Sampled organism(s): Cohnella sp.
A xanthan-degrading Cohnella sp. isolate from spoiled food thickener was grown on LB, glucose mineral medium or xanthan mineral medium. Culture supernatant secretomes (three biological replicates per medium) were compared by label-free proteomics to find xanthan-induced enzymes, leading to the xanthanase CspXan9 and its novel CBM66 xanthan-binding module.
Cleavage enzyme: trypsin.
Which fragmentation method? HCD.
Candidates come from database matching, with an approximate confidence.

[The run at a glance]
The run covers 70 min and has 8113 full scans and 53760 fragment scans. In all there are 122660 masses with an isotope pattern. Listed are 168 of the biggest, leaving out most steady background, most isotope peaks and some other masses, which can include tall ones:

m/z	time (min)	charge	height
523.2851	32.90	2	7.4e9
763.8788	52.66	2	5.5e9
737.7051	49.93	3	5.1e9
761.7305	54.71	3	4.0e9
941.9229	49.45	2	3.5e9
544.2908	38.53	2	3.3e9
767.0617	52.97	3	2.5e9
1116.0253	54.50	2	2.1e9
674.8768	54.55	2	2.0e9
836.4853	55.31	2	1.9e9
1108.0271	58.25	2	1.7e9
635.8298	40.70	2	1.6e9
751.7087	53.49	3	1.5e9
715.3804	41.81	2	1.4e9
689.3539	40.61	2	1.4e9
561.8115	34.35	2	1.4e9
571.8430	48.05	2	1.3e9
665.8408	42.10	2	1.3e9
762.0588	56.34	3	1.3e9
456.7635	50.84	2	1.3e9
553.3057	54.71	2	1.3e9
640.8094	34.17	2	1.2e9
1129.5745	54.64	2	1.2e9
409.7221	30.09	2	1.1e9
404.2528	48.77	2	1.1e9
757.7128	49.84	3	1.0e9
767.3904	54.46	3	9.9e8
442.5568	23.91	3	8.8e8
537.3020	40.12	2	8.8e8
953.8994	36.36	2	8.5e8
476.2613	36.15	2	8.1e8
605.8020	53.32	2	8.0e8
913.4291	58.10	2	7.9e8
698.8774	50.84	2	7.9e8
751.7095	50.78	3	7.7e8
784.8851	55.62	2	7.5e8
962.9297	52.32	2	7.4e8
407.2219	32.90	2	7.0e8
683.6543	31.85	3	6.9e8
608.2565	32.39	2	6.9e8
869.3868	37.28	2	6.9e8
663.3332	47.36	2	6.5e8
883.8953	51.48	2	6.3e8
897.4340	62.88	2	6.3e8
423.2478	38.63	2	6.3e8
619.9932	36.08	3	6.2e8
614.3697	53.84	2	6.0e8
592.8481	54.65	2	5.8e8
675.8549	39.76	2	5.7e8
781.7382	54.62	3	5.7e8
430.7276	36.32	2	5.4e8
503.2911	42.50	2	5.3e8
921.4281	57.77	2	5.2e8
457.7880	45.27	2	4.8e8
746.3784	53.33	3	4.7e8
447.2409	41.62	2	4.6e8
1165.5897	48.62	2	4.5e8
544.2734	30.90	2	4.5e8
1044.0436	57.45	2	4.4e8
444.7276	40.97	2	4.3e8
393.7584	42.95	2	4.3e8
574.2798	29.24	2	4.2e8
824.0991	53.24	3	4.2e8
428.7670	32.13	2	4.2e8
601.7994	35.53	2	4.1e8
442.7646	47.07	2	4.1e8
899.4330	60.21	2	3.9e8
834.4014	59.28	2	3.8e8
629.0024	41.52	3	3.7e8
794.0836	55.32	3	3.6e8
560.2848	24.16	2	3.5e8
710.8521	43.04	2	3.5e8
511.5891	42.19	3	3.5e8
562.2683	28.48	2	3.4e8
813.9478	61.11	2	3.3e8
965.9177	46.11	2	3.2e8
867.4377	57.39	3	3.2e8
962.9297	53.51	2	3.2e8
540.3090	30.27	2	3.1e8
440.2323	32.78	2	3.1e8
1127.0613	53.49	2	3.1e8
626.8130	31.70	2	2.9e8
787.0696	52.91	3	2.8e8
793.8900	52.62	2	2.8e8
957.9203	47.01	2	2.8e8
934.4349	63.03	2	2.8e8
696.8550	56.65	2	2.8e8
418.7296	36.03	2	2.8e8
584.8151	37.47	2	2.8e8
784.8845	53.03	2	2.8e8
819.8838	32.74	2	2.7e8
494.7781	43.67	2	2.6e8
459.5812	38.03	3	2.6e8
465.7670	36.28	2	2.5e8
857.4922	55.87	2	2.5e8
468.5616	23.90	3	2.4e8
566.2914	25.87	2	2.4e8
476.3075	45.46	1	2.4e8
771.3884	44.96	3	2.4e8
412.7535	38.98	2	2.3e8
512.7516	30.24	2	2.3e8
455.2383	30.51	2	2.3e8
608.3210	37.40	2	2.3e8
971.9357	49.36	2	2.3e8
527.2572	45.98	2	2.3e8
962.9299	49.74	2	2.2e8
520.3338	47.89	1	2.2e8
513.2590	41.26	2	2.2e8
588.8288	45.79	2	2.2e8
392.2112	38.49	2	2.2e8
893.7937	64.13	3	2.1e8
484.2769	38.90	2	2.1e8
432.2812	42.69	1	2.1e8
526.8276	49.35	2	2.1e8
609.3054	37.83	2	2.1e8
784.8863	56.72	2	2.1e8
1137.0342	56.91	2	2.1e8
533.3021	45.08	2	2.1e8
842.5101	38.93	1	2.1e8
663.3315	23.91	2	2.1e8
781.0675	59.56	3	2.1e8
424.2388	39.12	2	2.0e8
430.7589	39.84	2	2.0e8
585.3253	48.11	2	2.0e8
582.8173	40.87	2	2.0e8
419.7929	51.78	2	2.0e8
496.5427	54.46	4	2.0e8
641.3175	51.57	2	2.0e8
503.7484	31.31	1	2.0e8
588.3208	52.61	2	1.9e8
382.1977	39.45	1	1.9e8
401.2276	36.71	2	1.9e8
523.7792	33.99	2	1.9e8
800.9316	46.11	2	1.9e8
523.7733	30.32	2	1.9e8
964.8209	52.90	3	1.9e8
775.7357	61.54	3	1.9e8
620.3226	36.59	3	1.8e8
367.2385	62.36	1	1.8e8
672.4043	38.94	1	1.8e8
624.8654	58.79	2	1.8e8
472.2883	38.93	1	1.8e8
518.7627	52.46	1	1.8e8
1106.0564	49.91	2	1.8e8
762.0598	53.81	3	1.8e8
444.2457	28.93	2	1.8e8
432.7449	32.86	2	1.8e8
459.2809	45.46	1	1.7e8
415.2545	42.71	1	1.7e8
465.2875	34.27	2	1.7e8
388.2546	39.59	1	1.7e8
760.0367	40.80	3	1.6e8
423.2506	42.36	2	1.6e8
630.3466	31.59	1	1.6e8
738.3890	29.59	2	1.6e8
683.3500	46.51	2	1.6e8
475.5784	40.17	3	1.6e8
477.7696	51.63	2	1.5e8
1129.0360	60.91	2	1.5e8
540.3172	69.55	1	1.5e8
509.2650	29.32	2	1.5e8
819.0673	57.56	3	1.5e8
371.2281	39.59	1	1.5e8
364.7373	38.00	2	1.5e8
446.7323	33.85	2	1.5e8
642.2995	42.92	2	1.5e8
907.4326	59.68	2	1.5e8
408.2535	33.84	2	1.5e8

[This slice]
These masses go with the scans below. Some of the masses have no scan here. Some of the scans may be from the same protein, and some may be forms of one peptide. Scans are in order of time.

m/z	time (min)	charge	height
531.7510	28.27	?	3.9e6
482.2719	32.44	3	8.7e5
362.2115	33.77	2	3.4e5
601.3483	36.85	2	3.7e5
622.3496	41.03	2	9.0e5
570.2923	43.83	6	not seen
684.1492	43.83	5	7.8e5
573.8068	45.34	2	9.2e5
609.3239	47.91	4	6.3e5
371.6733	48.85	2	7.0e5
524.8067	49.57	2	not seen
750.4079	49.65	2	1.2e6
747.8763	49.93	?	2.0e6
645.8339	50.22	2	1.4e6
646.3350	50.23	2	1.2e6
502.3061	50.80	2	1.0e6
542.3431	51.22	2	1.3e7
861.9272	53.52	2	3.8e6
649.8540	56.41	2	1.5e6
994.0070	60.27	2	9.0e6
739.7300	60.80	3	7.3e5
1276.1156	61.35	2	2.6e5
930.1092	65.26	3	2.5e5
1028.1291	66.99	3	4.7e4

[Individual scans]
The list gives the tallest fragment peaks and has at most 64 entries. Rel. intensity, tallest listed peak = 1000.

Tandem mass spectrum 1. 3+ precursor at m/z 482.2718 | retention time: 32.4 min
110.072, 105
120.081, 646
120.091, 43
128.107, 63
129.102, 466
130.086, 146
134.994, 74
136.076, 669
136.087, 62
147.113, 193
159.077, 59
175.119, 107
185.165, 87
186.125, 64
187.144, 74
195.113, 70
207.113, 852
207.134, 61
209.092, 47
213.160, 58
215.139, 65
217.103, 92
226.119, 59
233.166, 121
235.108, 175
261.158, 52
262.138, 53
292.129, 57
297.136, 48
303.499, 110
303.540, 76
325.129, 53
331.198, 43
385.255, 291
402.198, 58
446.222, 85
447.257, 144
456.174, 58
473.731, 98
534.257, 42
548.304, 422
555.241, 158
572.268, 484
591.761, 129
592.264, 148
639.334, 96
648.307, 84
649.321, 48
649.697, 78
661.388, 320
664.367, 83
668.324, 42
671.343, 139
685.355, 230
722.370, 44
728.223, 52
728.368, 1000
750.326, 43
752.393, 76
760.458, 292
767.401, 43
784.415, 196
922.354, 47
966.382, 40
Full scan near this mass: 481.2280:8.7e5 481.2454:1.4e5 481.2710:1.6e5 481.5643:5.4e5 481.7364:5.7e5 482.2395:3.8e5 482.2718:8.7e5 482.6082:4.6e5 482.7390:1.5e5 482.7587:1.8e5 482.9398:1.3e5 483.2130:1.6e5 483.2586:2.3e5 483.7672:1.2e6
Sequence: KDDNVIVITGKDK (confident, 99%)
Peaks accounted for: 147.11 y1+, 262.14 y2+, 447.26 y4+, 548.30 y5+, 661.39 y6+, 331.20 y6++, 760.46 y7+, 572.27 b5+, 685.36 b6+, 784.42 b7+, 129.10 y1-H2O+, 130.09 y1-NH3+, 226.12 b2-H2O+, 456.17 b4-NH3+, 555.24 b5-NH3+, 668.32 b6-NH3+, 767.40 b7-NH3+, 402.20 internal TGKD

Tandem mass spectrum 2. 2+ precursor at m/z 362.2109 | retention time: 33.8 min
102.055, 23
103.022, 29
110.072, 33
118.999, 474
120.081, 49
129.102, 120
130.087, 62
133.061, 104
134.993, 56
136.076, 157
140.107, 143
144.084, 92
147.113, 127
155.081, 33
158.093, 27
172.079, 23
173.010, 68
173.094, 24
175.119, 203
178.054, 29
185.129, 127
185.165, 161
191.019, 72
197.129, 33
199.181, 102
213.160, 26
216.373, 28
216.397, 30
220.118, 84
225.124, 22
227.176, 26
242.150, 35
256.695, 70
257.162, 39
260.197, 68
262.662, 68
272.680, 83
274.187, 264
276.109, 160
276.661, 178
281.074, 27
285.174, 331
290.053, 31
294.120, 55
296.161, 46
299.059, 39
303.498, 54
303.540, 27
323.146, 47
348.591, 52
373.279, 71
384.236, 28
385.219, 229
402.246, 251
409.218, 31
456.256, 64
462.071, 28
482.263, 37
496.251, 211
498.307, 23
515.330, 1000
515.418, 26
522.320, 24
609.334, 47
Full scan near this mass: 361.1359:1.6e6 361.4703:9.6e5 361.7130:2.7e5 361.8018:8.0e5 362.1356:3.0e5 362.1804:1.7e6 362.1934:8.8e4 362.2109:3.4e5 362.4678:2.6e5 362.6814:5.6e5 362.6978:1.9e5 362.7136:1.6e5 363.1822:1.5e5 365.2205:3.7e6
Sequence: unassigned

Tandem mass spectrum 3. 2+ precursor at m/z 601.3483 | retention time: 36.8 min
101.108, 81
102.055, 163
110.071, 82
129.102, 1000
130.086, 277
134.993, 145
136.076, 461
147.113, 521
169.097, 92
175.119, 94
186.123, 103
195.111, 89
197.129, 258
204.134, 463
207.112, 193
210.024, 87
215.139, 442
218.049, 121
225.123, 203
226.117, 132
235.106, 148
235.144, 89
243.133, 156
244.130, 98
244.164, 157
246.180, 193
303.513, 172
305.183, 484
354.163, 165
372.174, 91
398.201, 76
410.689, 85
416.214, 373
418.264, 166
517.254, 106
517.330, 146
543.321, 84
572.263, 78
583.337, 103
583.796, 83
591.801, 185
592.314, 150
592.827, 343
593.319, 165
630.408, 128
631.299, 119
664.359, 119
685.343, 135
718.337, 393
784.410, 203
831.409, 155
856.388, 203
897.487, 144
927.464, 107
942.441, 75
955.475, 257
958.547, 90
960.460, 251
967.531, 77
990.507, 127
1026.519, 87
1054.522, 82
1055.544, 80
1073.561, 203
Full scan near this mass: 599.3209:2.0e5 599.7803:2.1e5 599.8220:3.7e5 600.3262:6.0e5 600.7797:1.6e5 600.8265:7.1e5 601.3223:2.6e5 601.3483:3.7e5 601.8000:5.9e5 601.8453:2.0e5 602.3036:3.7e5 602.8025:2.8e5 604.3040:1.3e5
Relative to scan 1, this peptide measures about 243.11 Da lighter. Recurring here: scan 1's b5+, b6+, b7+ and y1+.
Sequence: KDDNVIVITGK (probable, 90%)
Peaks accounted for: 147.11 y1+, 204.13 y2+, 305.18 y3+, 418.26 y4+, 517.33 y5+, 630.41 y6+, 958.55 y9+, 1073.56 y10+, 244.13 b2+, 572.26 b5+, 685.34 b6+, 784.41 b7+, 897.49 b8+, 1055.54 b10+, 129.10 y1-H2O+, 130.09 y1-NH3+, 186.12 y2-H2O+, 226.12 b2-H2O+, 101.11 a1+, 592.83 prec-NH3++

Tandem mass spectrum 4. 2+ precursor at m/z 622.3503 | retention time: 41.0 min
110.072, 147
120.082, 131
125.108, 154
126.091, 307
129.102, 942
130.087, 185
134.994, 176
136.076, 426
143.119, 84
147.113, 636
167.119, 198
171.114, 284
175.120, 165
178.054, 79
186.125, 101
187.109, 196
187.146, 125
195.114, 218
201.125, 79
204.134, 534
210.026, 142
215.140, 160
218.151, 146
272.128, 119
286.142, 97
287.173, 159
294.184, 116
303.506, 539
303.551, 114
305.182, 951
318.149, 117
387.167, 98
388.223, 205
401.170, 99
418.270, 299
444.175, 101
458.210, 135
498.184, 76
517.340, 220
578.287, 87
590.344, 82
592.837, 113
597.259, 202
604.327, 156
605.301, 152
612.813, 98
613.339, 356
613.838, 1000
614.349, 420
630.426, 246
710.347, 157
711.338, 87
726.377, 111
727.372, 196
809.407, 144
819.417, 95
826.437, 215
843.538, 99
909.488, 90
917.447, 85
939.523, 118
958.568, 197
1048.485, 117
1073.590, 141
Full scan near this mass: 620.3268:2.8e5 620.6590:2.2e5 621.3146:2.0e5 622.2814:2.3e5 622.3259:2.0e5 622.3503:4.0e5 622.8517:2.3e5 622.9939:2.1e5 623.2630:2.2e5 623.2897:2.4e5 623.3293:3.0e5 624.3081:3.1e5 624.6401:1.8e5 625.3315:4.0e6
Compared with scan 3, the neutral mass is about 42.00 Da heavier. Shared peaks include scan 3's y1+, y2+, y3+, y4+, y5+ and y9+. Moved by the same mass: that scan's b2+ to 286.14.
Sequence: [Acetyl]-KDDNVIVITGK (probable, 90%)
Peaks accounted for: 147.11 y1+, 204.13 y2+, 305.18 y3+, 418.27 y4+, 517.34 y5+, 630.43 y6+, 843.54 y8+, 958.57 y9+, 1073.59 y10+, 171.11 b1+, 286.14 b2+, 401.17 b3+, 727.37 b6+, 826.44 b7+, 939.52 b8+, 129.10 y1-H2O+, 130.09 y1-NH3+, 186.13 y2-H2O+, 187.11 y2-NH3+, 287.17 y3-H2O+, 498.18 b4-NH3+, 597.26 b5-NH3+, 710.35 b6-NH3+, 809.41 b7-NH3+, 143.12 a1+, 613.84 prec-NH3++, 187.15 internal IT-CO, 215.14 internal IT, 444.18 internal DDNV

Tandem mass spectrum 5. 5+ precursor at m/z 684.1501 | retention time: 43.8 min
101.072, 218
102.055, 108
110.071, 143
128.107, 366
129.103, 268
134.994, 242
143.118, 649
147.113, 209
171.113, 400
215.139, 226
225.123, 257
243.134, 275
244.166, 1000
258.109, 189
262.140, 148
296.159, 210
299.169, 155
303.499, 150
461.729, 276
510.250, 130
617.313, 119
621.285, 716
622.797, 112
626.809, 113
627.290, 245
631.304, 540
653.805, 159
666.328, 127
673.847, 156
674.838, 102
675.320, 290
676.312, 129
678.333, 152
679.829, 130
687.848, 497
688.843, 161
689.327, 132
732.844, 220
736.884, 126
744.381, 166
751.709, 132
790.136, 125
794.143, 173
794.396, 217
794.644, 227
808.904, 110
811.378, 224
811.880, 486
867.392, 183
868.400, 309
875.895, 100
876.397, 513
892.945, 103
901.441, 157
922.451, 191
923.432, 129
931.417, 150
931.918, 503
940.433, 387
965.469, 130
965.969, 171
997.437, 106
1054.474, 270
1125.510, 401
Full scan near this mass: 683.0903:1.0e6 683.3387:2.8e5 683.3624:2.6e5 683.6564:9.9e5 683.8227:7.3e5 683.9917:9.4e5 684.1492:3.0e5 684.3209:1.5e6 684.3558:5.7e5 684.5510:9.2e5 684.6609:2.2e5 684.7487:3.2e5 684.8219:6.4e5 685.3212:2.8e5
Sequence: HTRPSQTNPQGGIIEQEAPIHVSNVMHVDPK (probable, 90%)
Peaks accounted for: 147.11 y1+, 244.17 y2+, 736.88 y13++, 965.47 y17++, 922.45 b8+, 461.73 b8++, 510.25 b9++, 631.30 b12++, 687.85 b13++, 744.38 b14++, 808.90 b15++, 129.10 y1-H2O+, 622.80 b12-NH3++, 101.07 imm. Q, 102.06 imm. E, 110.07 imm. H, 965.97 y17++ isotope

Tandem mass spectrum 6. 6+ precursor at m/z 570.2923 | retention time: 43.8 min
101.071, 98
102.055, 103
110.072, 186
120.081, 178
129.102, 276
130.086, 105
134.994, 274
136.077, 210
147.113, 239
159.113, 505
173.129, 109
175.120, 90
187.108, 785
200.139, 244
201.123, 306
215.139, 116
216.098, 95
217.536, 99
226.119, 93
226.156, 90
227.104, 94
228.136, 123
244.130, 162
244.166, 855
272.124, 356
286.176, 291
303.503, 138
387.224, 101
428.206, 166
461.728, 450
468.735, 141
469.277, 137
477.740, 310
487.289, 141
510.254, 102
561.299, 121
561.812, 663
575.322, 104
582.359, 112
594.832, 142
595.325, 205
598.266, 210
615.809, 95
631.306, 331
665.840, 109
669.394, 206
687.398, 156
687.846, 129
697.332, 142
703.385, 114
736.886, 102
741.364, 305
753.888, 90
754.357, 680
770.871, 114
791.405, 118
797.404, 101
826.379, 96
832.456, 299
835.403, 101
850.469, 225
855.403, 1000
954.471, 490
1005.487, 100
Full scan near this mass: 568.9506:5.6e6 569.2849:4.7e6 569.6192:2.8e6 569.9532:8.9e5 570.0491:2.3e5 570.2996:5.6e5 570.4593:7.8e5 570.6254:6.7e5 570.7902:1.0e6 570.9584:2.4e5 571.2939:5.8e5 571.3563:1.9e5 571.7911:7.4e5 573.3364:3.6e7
The same neutral mass as scan 5, in a different charge state and at about the same time. Recurring here: scan 5's b8++, b9++, b12++, b13++, y1+, y2+ and y13++.
Sequence: HTRPSQTNPQGGIIEQEAPIHVSNVMHVDPK (probable, 90%)
Peaks accounted for: 147.11 y1+, 244.17 y2+, 595.33 y5+, 736.89 y13++, 461.73 b8++, 510.25 b9++, 631.31 b12++, 687.85 b13++, 129.10 y1-H2O+, 130.09 y1-NH3+, 226.16 y2-H2O+, 101.07 imm. Q, 102.06 imm. E, 110.07 imm. H

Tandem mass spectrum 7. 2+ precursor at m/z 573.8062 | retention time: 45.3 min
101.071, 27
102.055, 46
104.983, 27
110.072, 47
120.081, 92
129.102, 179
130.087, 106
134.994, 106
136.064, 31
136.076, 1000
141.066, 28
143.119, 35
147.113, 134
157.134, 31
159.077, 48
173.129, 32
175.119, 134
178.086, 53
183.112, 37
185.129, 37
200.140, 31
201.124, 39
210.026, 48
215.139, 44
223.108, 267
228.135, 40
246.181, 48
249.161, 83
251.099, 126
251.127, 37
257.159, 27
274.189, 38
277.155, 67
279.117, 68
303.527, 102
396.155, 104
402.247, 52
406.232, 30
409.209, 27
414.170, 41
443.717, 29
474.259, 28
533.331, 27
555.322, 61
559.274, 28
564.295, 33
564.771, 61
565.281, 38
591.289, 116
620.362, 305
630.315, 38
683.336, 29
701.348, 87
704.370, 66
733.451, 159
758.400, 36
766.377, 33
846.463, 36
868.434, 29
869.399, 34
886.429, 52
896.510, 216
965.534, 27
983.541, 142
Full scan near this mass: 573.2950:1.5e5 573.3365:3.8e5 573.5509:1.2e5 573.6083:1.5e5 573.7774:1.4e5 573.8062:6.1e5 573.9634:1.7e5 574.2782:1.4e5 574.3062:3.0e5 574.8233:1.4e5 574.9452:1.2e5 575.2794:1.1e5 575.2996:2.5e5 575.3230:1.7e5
Sequence: YSYLSSSIVK (confident, 99%)
Peaks accounted for: 147.11 y1+, 246.18 y2+, 533.33 y5+, 620.36 y6+, 733.45 y7+, 896.51 y8+, 983.54 y9+, 414.17 b3+, 129.10 y1-H2O+, 130.09 y1-NH3+, 965.53 y9-H2O+, 396.16 b3-H2O+, 223.11 a2+, 173.13 internal LS-CO, 183.11 internal LS-H2O, 201.12 internal LS, 249.16 internal YL-CO, 277.16 internal YL, 136.08 imm. Y

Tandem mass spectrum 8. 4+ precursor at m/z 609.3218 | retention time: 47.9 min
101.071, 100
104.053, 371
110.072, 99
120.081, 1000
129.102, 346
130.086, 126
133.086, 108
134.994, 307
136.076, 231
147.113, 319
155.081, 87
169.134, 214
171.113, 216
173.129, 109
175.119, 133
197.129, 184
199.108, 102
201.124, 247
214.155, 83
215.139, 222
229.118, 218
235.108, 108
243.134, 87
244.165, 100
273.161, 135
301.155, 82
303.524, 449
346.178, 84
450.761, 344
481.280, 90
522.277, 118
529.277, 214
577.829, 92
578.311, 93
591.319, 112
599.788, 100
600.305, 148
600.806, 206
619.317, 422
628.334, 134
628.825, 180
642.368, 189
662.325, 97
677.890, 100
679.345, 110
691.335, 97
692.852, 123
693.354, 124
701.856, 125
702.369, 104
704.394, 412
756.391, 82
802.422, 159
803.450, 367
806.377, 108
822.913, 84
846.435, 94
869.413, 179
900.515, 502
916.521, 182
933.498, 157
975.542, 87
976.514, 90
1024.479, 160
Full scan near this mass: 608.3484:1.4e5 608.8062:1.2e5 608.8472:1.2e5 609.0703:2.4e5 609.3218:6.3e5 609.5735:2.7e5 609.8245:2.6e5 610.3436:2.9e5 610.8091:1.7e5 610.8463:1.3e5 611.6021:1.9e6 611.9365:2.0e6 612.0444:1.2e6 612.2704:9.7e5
Sequence: VHTPHGVIDTPTFMPVGTQATVK via the M+1 peak (probable, 90%)
Peaks accounted for: 147.11 y1+, 704.39 y7+, 803.45 y8+, 900.52 y9+, 450.76 y9++, 529.28 b10++, 628.33 b12++, 701.86 b13++, 129.10 y1-H2O+, 130.09 y1-NH3+, 201.12 y4-NH3++, 619.32 b12-H2O++, 692.85 b13-H2O++, 169.13 internal PV-CO, 171.11 internal TP-CO, 197.13 internal PV, 199.11 internal TP, 229.12 internal ID, 346.18 internal PTF, 101.07 imm. Q, 104.05 imm. M, 110.07 imm. H, 120.08 imm. F, 693.35 b13-H2O++ isotope

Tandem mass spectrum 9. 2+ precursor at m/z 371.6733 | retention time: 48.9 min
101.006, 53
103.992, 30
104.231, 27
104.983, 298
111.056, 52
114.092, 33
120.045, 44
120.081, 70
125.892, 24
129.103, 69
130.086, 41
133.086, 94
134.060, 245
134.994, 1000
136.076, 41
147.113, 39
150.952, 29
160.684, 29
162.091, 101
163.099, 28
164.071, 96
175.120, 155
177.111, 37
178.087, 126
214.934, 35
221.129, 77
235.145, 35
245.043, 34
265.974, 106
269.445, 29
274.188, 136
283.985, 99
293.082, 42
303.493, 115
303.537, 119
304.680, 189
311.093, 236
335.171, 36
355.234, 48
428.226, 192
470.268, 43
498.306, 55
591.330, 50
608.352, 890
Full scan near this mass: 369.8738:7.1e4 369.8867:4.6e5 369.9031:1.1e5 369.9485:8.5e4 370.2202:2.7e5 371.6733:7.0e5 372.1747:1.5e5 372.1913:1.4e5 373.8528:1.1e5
Sequence: none found

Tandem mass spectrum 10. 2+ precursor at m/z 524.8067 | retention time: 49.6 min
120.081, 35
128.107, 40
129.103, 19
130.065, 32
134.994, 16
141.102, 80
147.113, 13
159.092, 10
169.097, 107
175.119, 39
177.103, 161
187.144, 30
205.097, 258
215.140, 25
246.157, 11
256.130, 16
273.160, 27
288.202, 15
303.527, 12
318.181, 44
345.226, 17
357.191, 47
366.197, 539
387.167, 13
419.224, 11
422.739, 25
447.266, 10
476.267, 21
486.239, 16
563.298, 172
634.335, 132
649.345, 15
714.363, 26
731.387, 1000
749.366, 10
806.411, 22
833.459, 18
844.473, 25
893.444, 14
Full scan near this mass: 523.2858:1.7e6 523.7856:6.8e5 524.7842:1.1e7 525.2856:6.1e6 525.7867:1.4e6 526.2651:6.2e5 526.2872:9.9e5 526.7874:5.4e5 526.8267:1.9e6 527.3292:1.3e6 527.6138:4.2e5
Sequence: none found

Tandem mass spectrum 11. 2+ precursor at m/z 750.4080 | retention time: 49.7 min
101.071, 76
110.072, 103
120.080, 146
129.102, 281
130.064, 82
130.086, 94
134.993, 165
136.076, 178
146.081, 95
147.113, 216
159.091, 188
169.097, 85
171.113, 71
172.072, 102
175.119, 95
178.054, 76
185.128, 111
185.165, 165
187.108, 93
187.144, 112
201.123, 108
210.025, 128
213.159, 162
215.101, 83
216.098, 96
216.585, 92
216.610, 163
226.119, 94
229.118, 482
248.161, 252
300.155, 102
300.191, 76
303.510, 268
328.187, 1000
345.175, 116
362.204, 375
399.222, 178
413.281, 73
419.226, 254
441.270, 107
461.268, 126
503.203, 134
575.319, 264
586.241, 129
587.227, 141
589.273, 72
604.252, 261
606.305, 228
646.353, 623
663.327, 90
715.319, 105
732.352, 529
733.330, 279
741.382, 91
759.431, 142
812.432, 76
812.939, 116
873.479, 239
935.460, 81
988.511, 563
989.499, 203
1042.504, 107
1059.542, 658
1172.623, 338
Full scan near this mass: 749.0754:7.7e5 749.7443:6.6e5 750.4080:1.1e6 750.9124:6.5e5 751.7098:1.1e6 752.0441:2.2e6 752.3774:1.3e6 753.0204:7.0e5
Sequence: LDVLADNIANVNTK (confident, 99%)
Peaks accounted for: 147.11 y1+, 248.16 y2+, 362.20 y3+, 461.27 y4+, 575.32 y5+, 646.35 y6+, 759.43 y7+, 873.48 y8+, 988.51 y9+, 1059.54 y10+, 1172.62 y11+, 229.12 b2+, 328.19 b3+, 441.27 b4+, 741.38 b7+, 129.10 y1-H2O+, 130.09 y1-NH3+, 345.18 y3-NH3+, 201.12 a2+, 300.19 a3+, 185.13 internal LA, 185.17 internal VL-CO, 187.11 internal DV-CO, 213.16 internal VL, 215.10 internal DV, 216.10 internal NT, 300.16 internal LAD, 399.22 internal DVLA

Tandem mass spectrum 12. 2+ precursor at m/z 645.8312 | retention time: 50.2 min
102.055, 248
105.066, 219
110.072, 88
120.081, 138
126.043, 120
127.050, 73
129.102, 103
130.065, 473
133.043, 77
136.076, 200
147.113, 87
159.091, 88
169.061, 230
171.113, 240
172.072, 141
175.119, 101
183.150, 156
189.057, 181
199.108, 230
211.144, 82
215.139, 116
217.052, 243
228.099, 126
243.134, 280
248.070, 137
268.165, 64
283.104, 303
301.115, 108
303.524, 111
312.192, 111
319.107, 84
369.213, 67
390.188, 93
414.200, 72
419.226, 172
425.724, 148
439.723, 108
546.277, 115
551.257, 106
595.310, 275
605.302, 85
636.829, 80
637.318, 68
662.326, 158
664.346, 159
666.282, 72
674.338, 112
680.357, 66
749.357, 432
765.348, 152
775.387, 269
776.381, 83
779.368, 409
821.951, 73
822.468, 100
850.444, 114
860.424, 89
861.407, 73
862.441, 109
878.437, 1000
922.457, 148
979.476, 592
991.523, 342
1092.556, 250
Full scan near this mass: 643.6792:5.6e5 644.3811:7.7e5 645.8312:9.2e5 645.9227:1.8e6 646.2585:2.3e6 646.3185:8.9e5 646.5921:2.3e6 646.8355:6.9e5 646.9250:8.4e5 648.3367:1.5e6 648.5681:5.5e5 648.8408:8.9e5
Sequence: TPLGFTQGWGAR (confident, 99%)
Peaks accounted for: 175.12 y1+, 546.28 y5+, 674.34 y6+, 775.39 y7+, 922.46 y8+, 979.48 y9+, 1092.56 y10+, 595.31 y11++, 199.11 b2+, 312.19 b3+, 369.21 b4+, 171.11 a2+, 636.83 prec-H2O++, 637.32 prec-NH3++, 268.17 internal PLG, 419.23 internal LGFT, 120.08 imm. F, 159.09 imm. W

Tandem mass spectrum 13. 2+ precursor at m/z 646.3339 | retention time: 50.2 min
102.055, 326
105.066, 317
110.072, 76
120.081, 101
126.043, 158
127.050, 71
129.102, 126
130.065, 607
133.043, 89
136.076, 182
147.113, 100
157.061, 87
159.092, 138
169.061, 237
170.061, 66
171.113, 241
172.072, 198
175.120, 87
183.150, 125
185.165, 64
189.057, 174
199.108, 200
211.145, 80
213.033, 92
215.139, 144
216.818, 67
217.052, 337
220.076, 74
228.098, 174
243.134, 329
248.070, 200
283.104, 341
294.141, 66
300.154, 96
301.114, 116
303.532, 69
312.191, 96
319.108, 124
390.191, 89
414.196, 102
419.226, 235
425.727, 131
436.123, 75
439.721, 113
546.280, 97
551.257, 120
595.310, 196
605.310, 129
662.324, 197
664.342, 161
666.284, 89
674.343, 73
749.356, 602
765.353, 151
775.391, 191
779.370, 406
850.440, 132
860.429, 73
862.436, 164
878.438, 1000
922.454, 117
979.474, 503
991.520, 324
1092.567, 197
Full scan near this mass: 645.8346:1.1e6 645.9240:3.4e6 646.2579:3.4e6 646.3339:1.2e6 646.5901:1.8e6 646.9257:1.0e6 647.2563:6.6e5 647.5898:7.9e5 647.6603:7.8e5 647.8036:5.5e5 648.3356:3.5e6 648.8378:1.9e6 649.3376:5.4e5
Sequence: TPLGFTQGWGAR via the M+1 peak (confident, 99%)
Peaks accounted for: 175.12 y1+, 546.28 y5+, 674.34 y6+, 775.39 y7+, 922.45 y8+, 979.47 y9+, 1092.57 y10+, 595.31 y11++, 199.11 b2+, 312.19 b3+, 171.11 a2+, 120.08 imm. F, 159.09 imm. W

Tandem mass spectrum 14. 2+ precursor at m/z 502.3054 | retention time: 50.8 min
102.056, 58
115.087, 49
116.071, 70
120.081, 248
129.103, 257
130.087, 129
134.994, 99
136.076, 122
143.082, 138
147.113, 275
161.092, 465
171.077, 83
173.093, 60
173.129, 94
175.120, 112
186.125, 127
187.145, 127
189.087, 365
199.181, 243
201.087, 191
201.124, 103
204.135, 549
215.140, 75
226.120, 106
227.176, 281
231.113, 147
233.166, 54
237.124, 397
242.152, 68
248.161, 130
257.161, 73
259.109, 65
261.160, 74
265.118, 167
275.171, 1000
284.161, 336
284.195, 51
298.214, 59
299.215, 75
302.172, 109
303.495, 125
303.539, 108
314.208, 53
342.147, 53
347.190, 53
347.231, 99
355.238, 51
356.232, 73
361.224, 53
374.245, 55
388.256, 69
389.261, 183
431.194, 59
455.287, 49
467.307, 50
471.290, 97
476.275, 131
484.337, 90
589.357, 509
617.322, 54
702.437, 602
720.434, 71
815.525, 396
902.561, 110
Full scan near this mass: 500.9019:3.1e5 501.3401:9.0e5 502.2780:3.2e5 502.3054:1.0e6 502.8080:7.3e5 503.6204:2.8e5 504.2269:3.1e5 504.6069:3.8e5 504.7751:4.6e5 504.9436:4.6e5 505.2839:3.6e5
Sequence: TSLLLEVTK (confident, 99%)
Peaks accounted for: 147.11 y1+, 248.16 y2+, 347.23 y3+, 476.28 y4+, 589.36 y5+, 702.44 y6+, 815.53 y7+, 902.56 y8+, 189.09 b2+, 302.17 b3+, 129.10 y1-H2O+, 130.09 y1-NH3+, 171.08 b2-H2O+, 284.16 b3-H2O+, 161.09 a2+, 314.21 internal SLL, 455.29 internal LLEV, 102.06 imm. E

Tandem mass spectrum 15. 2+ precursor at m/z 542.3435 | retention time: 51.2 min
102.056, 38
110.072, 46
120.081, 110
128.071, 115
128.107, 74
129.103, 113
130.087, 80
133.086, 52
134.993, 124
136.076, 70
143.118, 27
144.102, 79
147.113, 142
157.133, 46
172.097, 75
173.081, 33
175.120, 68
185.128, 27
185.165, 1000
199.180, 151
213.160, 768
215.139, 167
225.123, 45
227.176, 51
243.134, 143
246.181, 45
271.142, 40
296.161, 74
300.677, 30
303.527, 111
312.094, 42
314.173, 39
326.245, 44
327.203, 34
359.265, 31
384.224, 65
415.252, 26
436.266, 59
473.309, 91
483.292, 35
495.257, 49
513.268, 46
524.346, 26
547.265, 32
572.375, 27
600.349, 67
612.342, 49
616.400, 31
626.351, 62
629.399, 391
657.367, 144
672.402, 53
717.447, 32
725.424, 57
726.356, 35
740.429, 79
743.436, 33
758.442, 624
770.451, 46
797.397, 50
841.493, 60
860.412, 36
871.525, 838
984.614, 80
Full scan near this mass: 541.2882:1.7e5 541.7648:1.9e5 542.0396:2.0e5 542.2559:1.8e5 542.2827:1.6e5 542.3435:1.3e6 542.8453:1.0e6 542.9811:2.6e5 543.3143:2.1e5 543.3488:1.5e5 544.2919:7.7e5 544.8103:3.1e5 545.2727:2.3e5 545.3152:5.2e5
Sequence: VLIEGVNLVK (confident, 99%)
Peaks accounted for: 147.11 y1+, 246.18 y2+, 359.27 y3+, 473.31 y4+, 572.38 y5+, 629.40 y6+, 758.44 y7+, 871.53 y8+, 436.27 y8++, 984.61 y9+, 213.16 b2+, 326.25 b3+, 725.42 b7+, 129.10 y1-H2O+, 130.09 y1-NH3+, 740.43 y7-H2O+, 185.17 a2+, 199.18 internal LI-CO, 215.14 internal IE-CO, 225.12 internal IE-H2O, 227.18 internal LI, 243.13 internal IE, 271.14 internal GVN, 327.20 internal VNL, 384.22 internal GVNL, 102.06 imm. E

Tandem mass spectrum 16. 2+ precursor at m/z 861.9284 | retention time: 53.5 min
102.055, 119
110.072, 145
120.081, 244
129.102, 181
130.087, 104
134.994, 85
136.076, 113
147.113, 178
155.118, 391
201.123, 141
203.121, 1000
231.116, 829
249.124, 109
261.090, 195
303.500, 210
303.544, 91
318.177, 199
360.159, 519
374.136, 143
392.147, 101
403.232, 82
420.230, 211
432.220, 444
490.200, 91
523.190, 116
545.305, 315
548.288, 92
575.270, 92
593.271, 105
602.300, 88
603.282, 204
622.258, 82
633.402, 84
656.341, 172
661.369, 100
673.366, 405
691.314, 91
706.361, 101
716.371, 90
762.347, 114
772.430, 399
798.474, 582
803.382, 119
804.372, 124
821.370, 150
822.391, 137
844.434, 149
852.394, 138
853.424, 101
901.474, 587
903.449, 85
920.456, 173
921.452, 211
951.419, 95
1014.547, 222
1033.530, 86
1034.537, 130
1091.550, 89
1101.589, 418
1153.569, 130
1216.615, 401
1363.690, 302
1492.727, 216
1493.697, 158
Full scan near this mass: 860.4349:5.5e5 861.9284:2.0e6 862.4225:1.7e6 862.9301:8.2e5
Sequence: no confident match

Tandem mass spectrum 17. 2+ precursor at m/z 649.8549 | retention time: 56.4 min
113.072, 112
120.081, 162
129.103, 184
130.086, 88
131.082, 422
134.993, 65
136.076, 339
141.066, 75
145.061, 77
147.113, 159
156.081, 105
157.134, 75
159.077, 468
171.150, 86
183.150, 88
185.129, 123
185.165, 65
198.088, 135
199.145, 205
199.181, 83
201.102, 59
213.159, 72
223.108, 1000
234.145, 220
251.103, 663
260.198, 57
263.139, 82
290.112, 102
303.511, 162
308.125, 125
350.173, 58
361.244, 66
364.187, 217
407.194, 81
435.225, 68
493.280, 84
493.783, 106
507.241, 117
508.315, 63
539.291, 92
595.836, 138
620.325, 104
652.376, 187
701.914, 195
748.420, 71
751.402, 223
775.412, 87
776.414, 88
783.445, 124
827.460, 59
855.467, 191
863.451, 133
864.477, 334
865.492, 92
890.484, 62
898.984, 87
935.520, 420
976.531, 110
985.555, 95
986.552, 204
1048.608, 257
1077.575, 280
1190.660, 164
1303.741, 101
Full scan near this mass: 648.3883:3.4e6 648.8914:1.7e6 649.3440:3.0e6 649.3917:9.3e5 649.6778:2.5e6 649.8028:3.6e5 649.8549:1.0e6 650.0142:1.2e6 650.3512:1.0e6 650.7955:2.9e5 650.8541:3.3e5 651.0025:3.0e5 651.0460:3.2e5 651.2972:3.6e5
Sequence: SYLALNEFTLK (confident, 99%)
Peaks accounted for: 147.11 y1+, 260.20 y2+, 361.24 y3+, 508.32 y4+, 751.40 y6+, 864.48 y7+, 935.52 y8+, 1048.61 y9+, 251.10 b2+, 364.19 b3+, 435.23 b4+, 129.10 y1-H2O+, 130.09 y1-NH3+, 620.33 y5-NH3+, 223.11 a2+, 157.13 internal LA-CO, 185.13 internal LA, 120.08 imm. F, 136.08 imm. Y

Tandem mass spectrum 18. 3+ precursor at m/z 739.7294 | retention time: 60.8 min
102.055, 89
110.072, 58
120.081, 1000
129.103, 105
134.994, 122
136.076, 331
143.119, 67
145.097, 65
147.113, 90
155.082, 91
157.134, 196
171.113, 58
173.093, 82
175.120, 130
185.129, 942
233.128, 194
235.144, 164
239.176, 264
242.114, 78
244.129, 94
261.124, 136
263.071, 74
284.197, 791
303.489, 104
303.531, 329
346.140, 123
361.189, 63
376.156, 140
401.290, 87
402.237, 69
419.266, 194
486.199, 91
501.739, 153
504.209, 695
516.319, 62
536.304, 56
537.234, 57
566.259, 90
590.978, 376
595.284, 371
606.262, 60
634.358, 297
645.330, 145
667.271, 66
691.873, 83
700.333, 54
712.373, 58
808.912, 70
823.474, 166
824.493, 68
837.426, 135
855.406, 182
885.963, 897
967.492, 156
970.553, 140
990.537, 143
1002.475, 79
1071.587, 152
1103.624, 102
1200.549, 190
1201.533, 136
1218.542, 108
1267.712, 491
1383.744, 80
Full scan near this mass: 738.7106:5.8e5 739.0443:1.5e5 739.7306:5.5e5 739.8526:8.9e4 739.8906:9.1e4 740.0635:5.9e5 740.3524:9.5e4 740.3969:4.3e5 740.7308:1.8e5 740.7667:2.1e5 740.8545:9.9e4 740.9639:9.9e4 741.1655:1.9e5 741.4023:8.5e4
Sequence: IAVYPGSFDPVTFGHLDIIR (confident, 99%)
Peaks accounted for: 175.12 y1+, 401.29 y3+, 516.32 y4+, 823.47 y7+, 970.55 y8+, 1071.59 y9+, 536.30 y9++, 1267.71 y11+, 634.36 y11++, 691.87 y12++, 808.91 y14++, 837.43 y15++, 885.96 y16++, 967.49 y17++, 645.33 y17+++, 185.13 b2+, 284.20 b3+, 157.13 a2+, 143.12 internal AV-CO, 155.08 internal PG, 171.11 internal AV, 233.13 internal YP-CO, 242.11 internal PGS, 261.12 internal YP, 504.21 internal PGSFD, 110.07 imm. H, 120.08 imm. F, 136.08 imm. Y

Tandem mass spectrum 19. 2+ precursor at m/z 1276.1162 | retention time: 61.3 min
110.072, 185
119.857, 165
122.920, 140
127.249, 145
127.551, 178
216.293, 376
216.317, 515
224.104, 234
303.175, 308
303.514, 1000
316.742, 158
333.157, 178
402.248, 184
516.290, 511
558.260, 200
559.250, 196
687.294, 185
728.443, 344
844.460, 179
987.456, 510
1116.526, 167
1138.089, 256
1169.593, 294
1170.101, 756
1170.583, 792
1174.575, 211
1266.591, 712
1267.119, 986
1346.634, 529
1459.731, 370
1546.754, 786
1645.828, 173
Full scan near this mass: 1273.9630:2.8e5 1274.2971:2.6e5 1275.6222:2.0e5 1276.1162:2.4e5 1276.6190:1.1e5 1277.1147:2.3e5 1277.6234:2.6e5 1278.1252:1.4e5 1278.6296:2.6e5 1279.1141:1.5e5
Sequence: QGFLEESNVSLGDEMADLVNVQR via the M+1 peak (probable, 90%)
Peaks accounted for: 303.18 y2+, 402.25 y3+, 516.29 y4+, 728.44 y6+, 1174.58 y10+, 1346.63 y12+, 1459.73 y13+, 1546.75 y14+, 1645.83 y15+, 333.16 b3+, 558.26 b5-NH3+, 687.29 b6-NH3+, 987.46 b9-NH3+, 1266.59 prec-H2O++, 1267.12 prec-NH3++

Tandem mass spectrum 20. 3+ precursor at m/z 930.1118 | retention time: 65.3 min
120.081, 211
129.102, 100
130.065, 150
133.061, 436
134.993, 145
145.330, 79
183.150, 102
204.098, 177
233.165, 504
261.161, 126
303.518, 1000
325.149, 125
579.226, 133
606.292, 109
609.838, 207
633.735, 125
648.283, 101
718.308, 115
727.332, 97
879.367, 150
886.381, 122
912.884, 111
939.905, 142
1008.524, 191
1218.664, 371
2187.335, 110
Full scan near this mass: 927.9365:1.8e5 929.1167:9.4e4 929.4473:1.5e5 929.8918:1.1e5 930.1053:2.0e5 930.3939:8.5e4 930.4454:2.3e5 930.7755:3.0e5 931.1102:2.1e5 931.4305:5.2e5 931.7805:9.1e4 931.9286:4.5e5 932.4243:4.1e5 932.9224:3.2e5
Sequence: no reliable match

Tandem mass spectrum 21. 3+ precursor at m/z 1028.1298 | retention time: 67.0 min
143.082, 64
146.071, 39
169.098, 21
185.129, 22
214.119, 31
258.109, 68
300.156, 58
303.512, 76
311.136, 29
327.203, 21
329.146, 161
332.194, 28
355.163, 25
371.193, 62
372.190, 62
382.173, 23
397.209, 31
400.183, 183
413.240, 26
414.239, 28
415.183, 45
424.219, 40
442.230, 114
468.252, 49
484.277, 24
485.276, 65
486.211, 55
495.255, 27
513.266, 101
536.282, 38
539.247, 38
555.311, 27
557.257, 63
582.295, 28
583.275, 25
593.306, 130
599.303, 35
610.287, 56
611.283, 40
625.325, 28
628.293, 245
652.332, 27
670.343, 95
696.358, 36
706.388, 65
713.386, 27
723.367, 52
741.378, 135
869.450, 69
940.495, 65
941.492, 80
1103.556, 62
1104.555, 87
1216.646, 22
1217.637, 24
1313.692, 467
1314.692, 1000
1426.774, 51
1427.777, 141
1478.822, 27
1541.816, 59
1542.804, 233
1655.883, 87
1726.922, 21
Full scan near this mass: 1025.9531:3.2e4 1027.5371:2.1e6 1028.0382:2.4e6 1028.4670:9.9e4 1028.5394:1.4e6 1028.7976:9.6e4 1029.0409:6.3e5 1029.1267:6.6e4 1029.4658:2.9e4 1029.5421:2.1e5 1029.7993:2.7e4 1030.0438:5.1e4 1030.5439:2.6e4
Sequence: none found

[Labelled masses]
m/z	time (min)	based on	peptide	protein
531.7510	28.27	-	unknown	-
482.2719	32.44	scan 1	KDDNVIVITGKDK	rplX
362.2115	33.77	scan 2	unknown	-
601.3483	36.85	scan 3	KDDNVIVITGK	rplX
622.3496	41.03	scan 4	[Acetyl]-KDDNVIVITGK	rplX
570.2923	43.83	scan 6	HTRPSQTNPQGGIIEQEAPIHVSNVMHVDPK	rplX
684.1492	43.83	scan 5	HTRPSQTNPQGGIIEQEAPIHVSNVMHVDPK	rplX
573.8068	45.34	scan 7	YSYLSSSIVK	coaD
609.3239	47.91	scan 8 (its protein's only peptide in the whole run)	VHTPHGVIDTPTFMPVGTQATVK via the M+1 peak	tgt (rests on one peptide)
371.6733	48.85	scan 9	unknown	-
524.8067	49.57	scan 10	unknown	-
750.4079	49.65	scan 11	LDVLADNIANVNTK	Flagellar hook-basal body protein (A0ABT6TWU8)
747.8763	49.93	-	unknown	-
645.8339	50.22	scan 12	TPLGFTQGWGAR	Flagellar hook-basal body protein (A0ABT6TWU8)
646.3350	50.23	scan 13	TPLGFTQGWGAR via the M+1 peak	Flagellar hook-basal body protein (A0ABT6TWU8)
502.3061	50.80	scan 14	TSLLLEVTK	coaD
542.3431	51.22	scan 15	VLIEGVNLVK	rplX
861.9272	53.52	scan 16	unknown	-
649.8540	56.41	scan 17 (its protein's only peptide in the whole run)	SYLALNEFTLK	nadK (rests on one peptide)
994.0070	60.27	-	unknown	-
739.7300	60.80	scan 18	IAVYPGSFDPVTFGHLDIIR	coaD
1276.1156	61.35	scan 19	QGFLEESNVSLGDEMADLVNVQR via the M+1 peak	Flagellar hook-basal body protein (A0ABT6TWU8)
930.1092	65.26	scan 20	unknown	-
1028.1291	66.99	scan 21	unknown	-

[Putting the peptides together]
- Scans 1, 3, 4, 5, 6 and 15: 4 peptides of Large ribosomal subunit protein uL24 (rplX, A0ABT6T993, Cohnella hashimotonis). These scans cover residues 19-31, 47-56 and 58-88 of its 117 residues.
- Scans 7, 14 and 18: 3 peptides of Phosphopantetheine adenylyltransferase (coaD, A0ABT6TJ42, Cohnella hashimotonis). These scans cover residues 14-33, 62-70 and 134-143 of its 172 residues.
- Scans 11, 12, 13 and 19: 3 peptides of Flagellar hook-basal body protein (KB449_35435, A0ABT6TWU8, Cohnella hashimotonis). These scans cover residues 19-32, 62-73 and 235-257 of its 281 residues.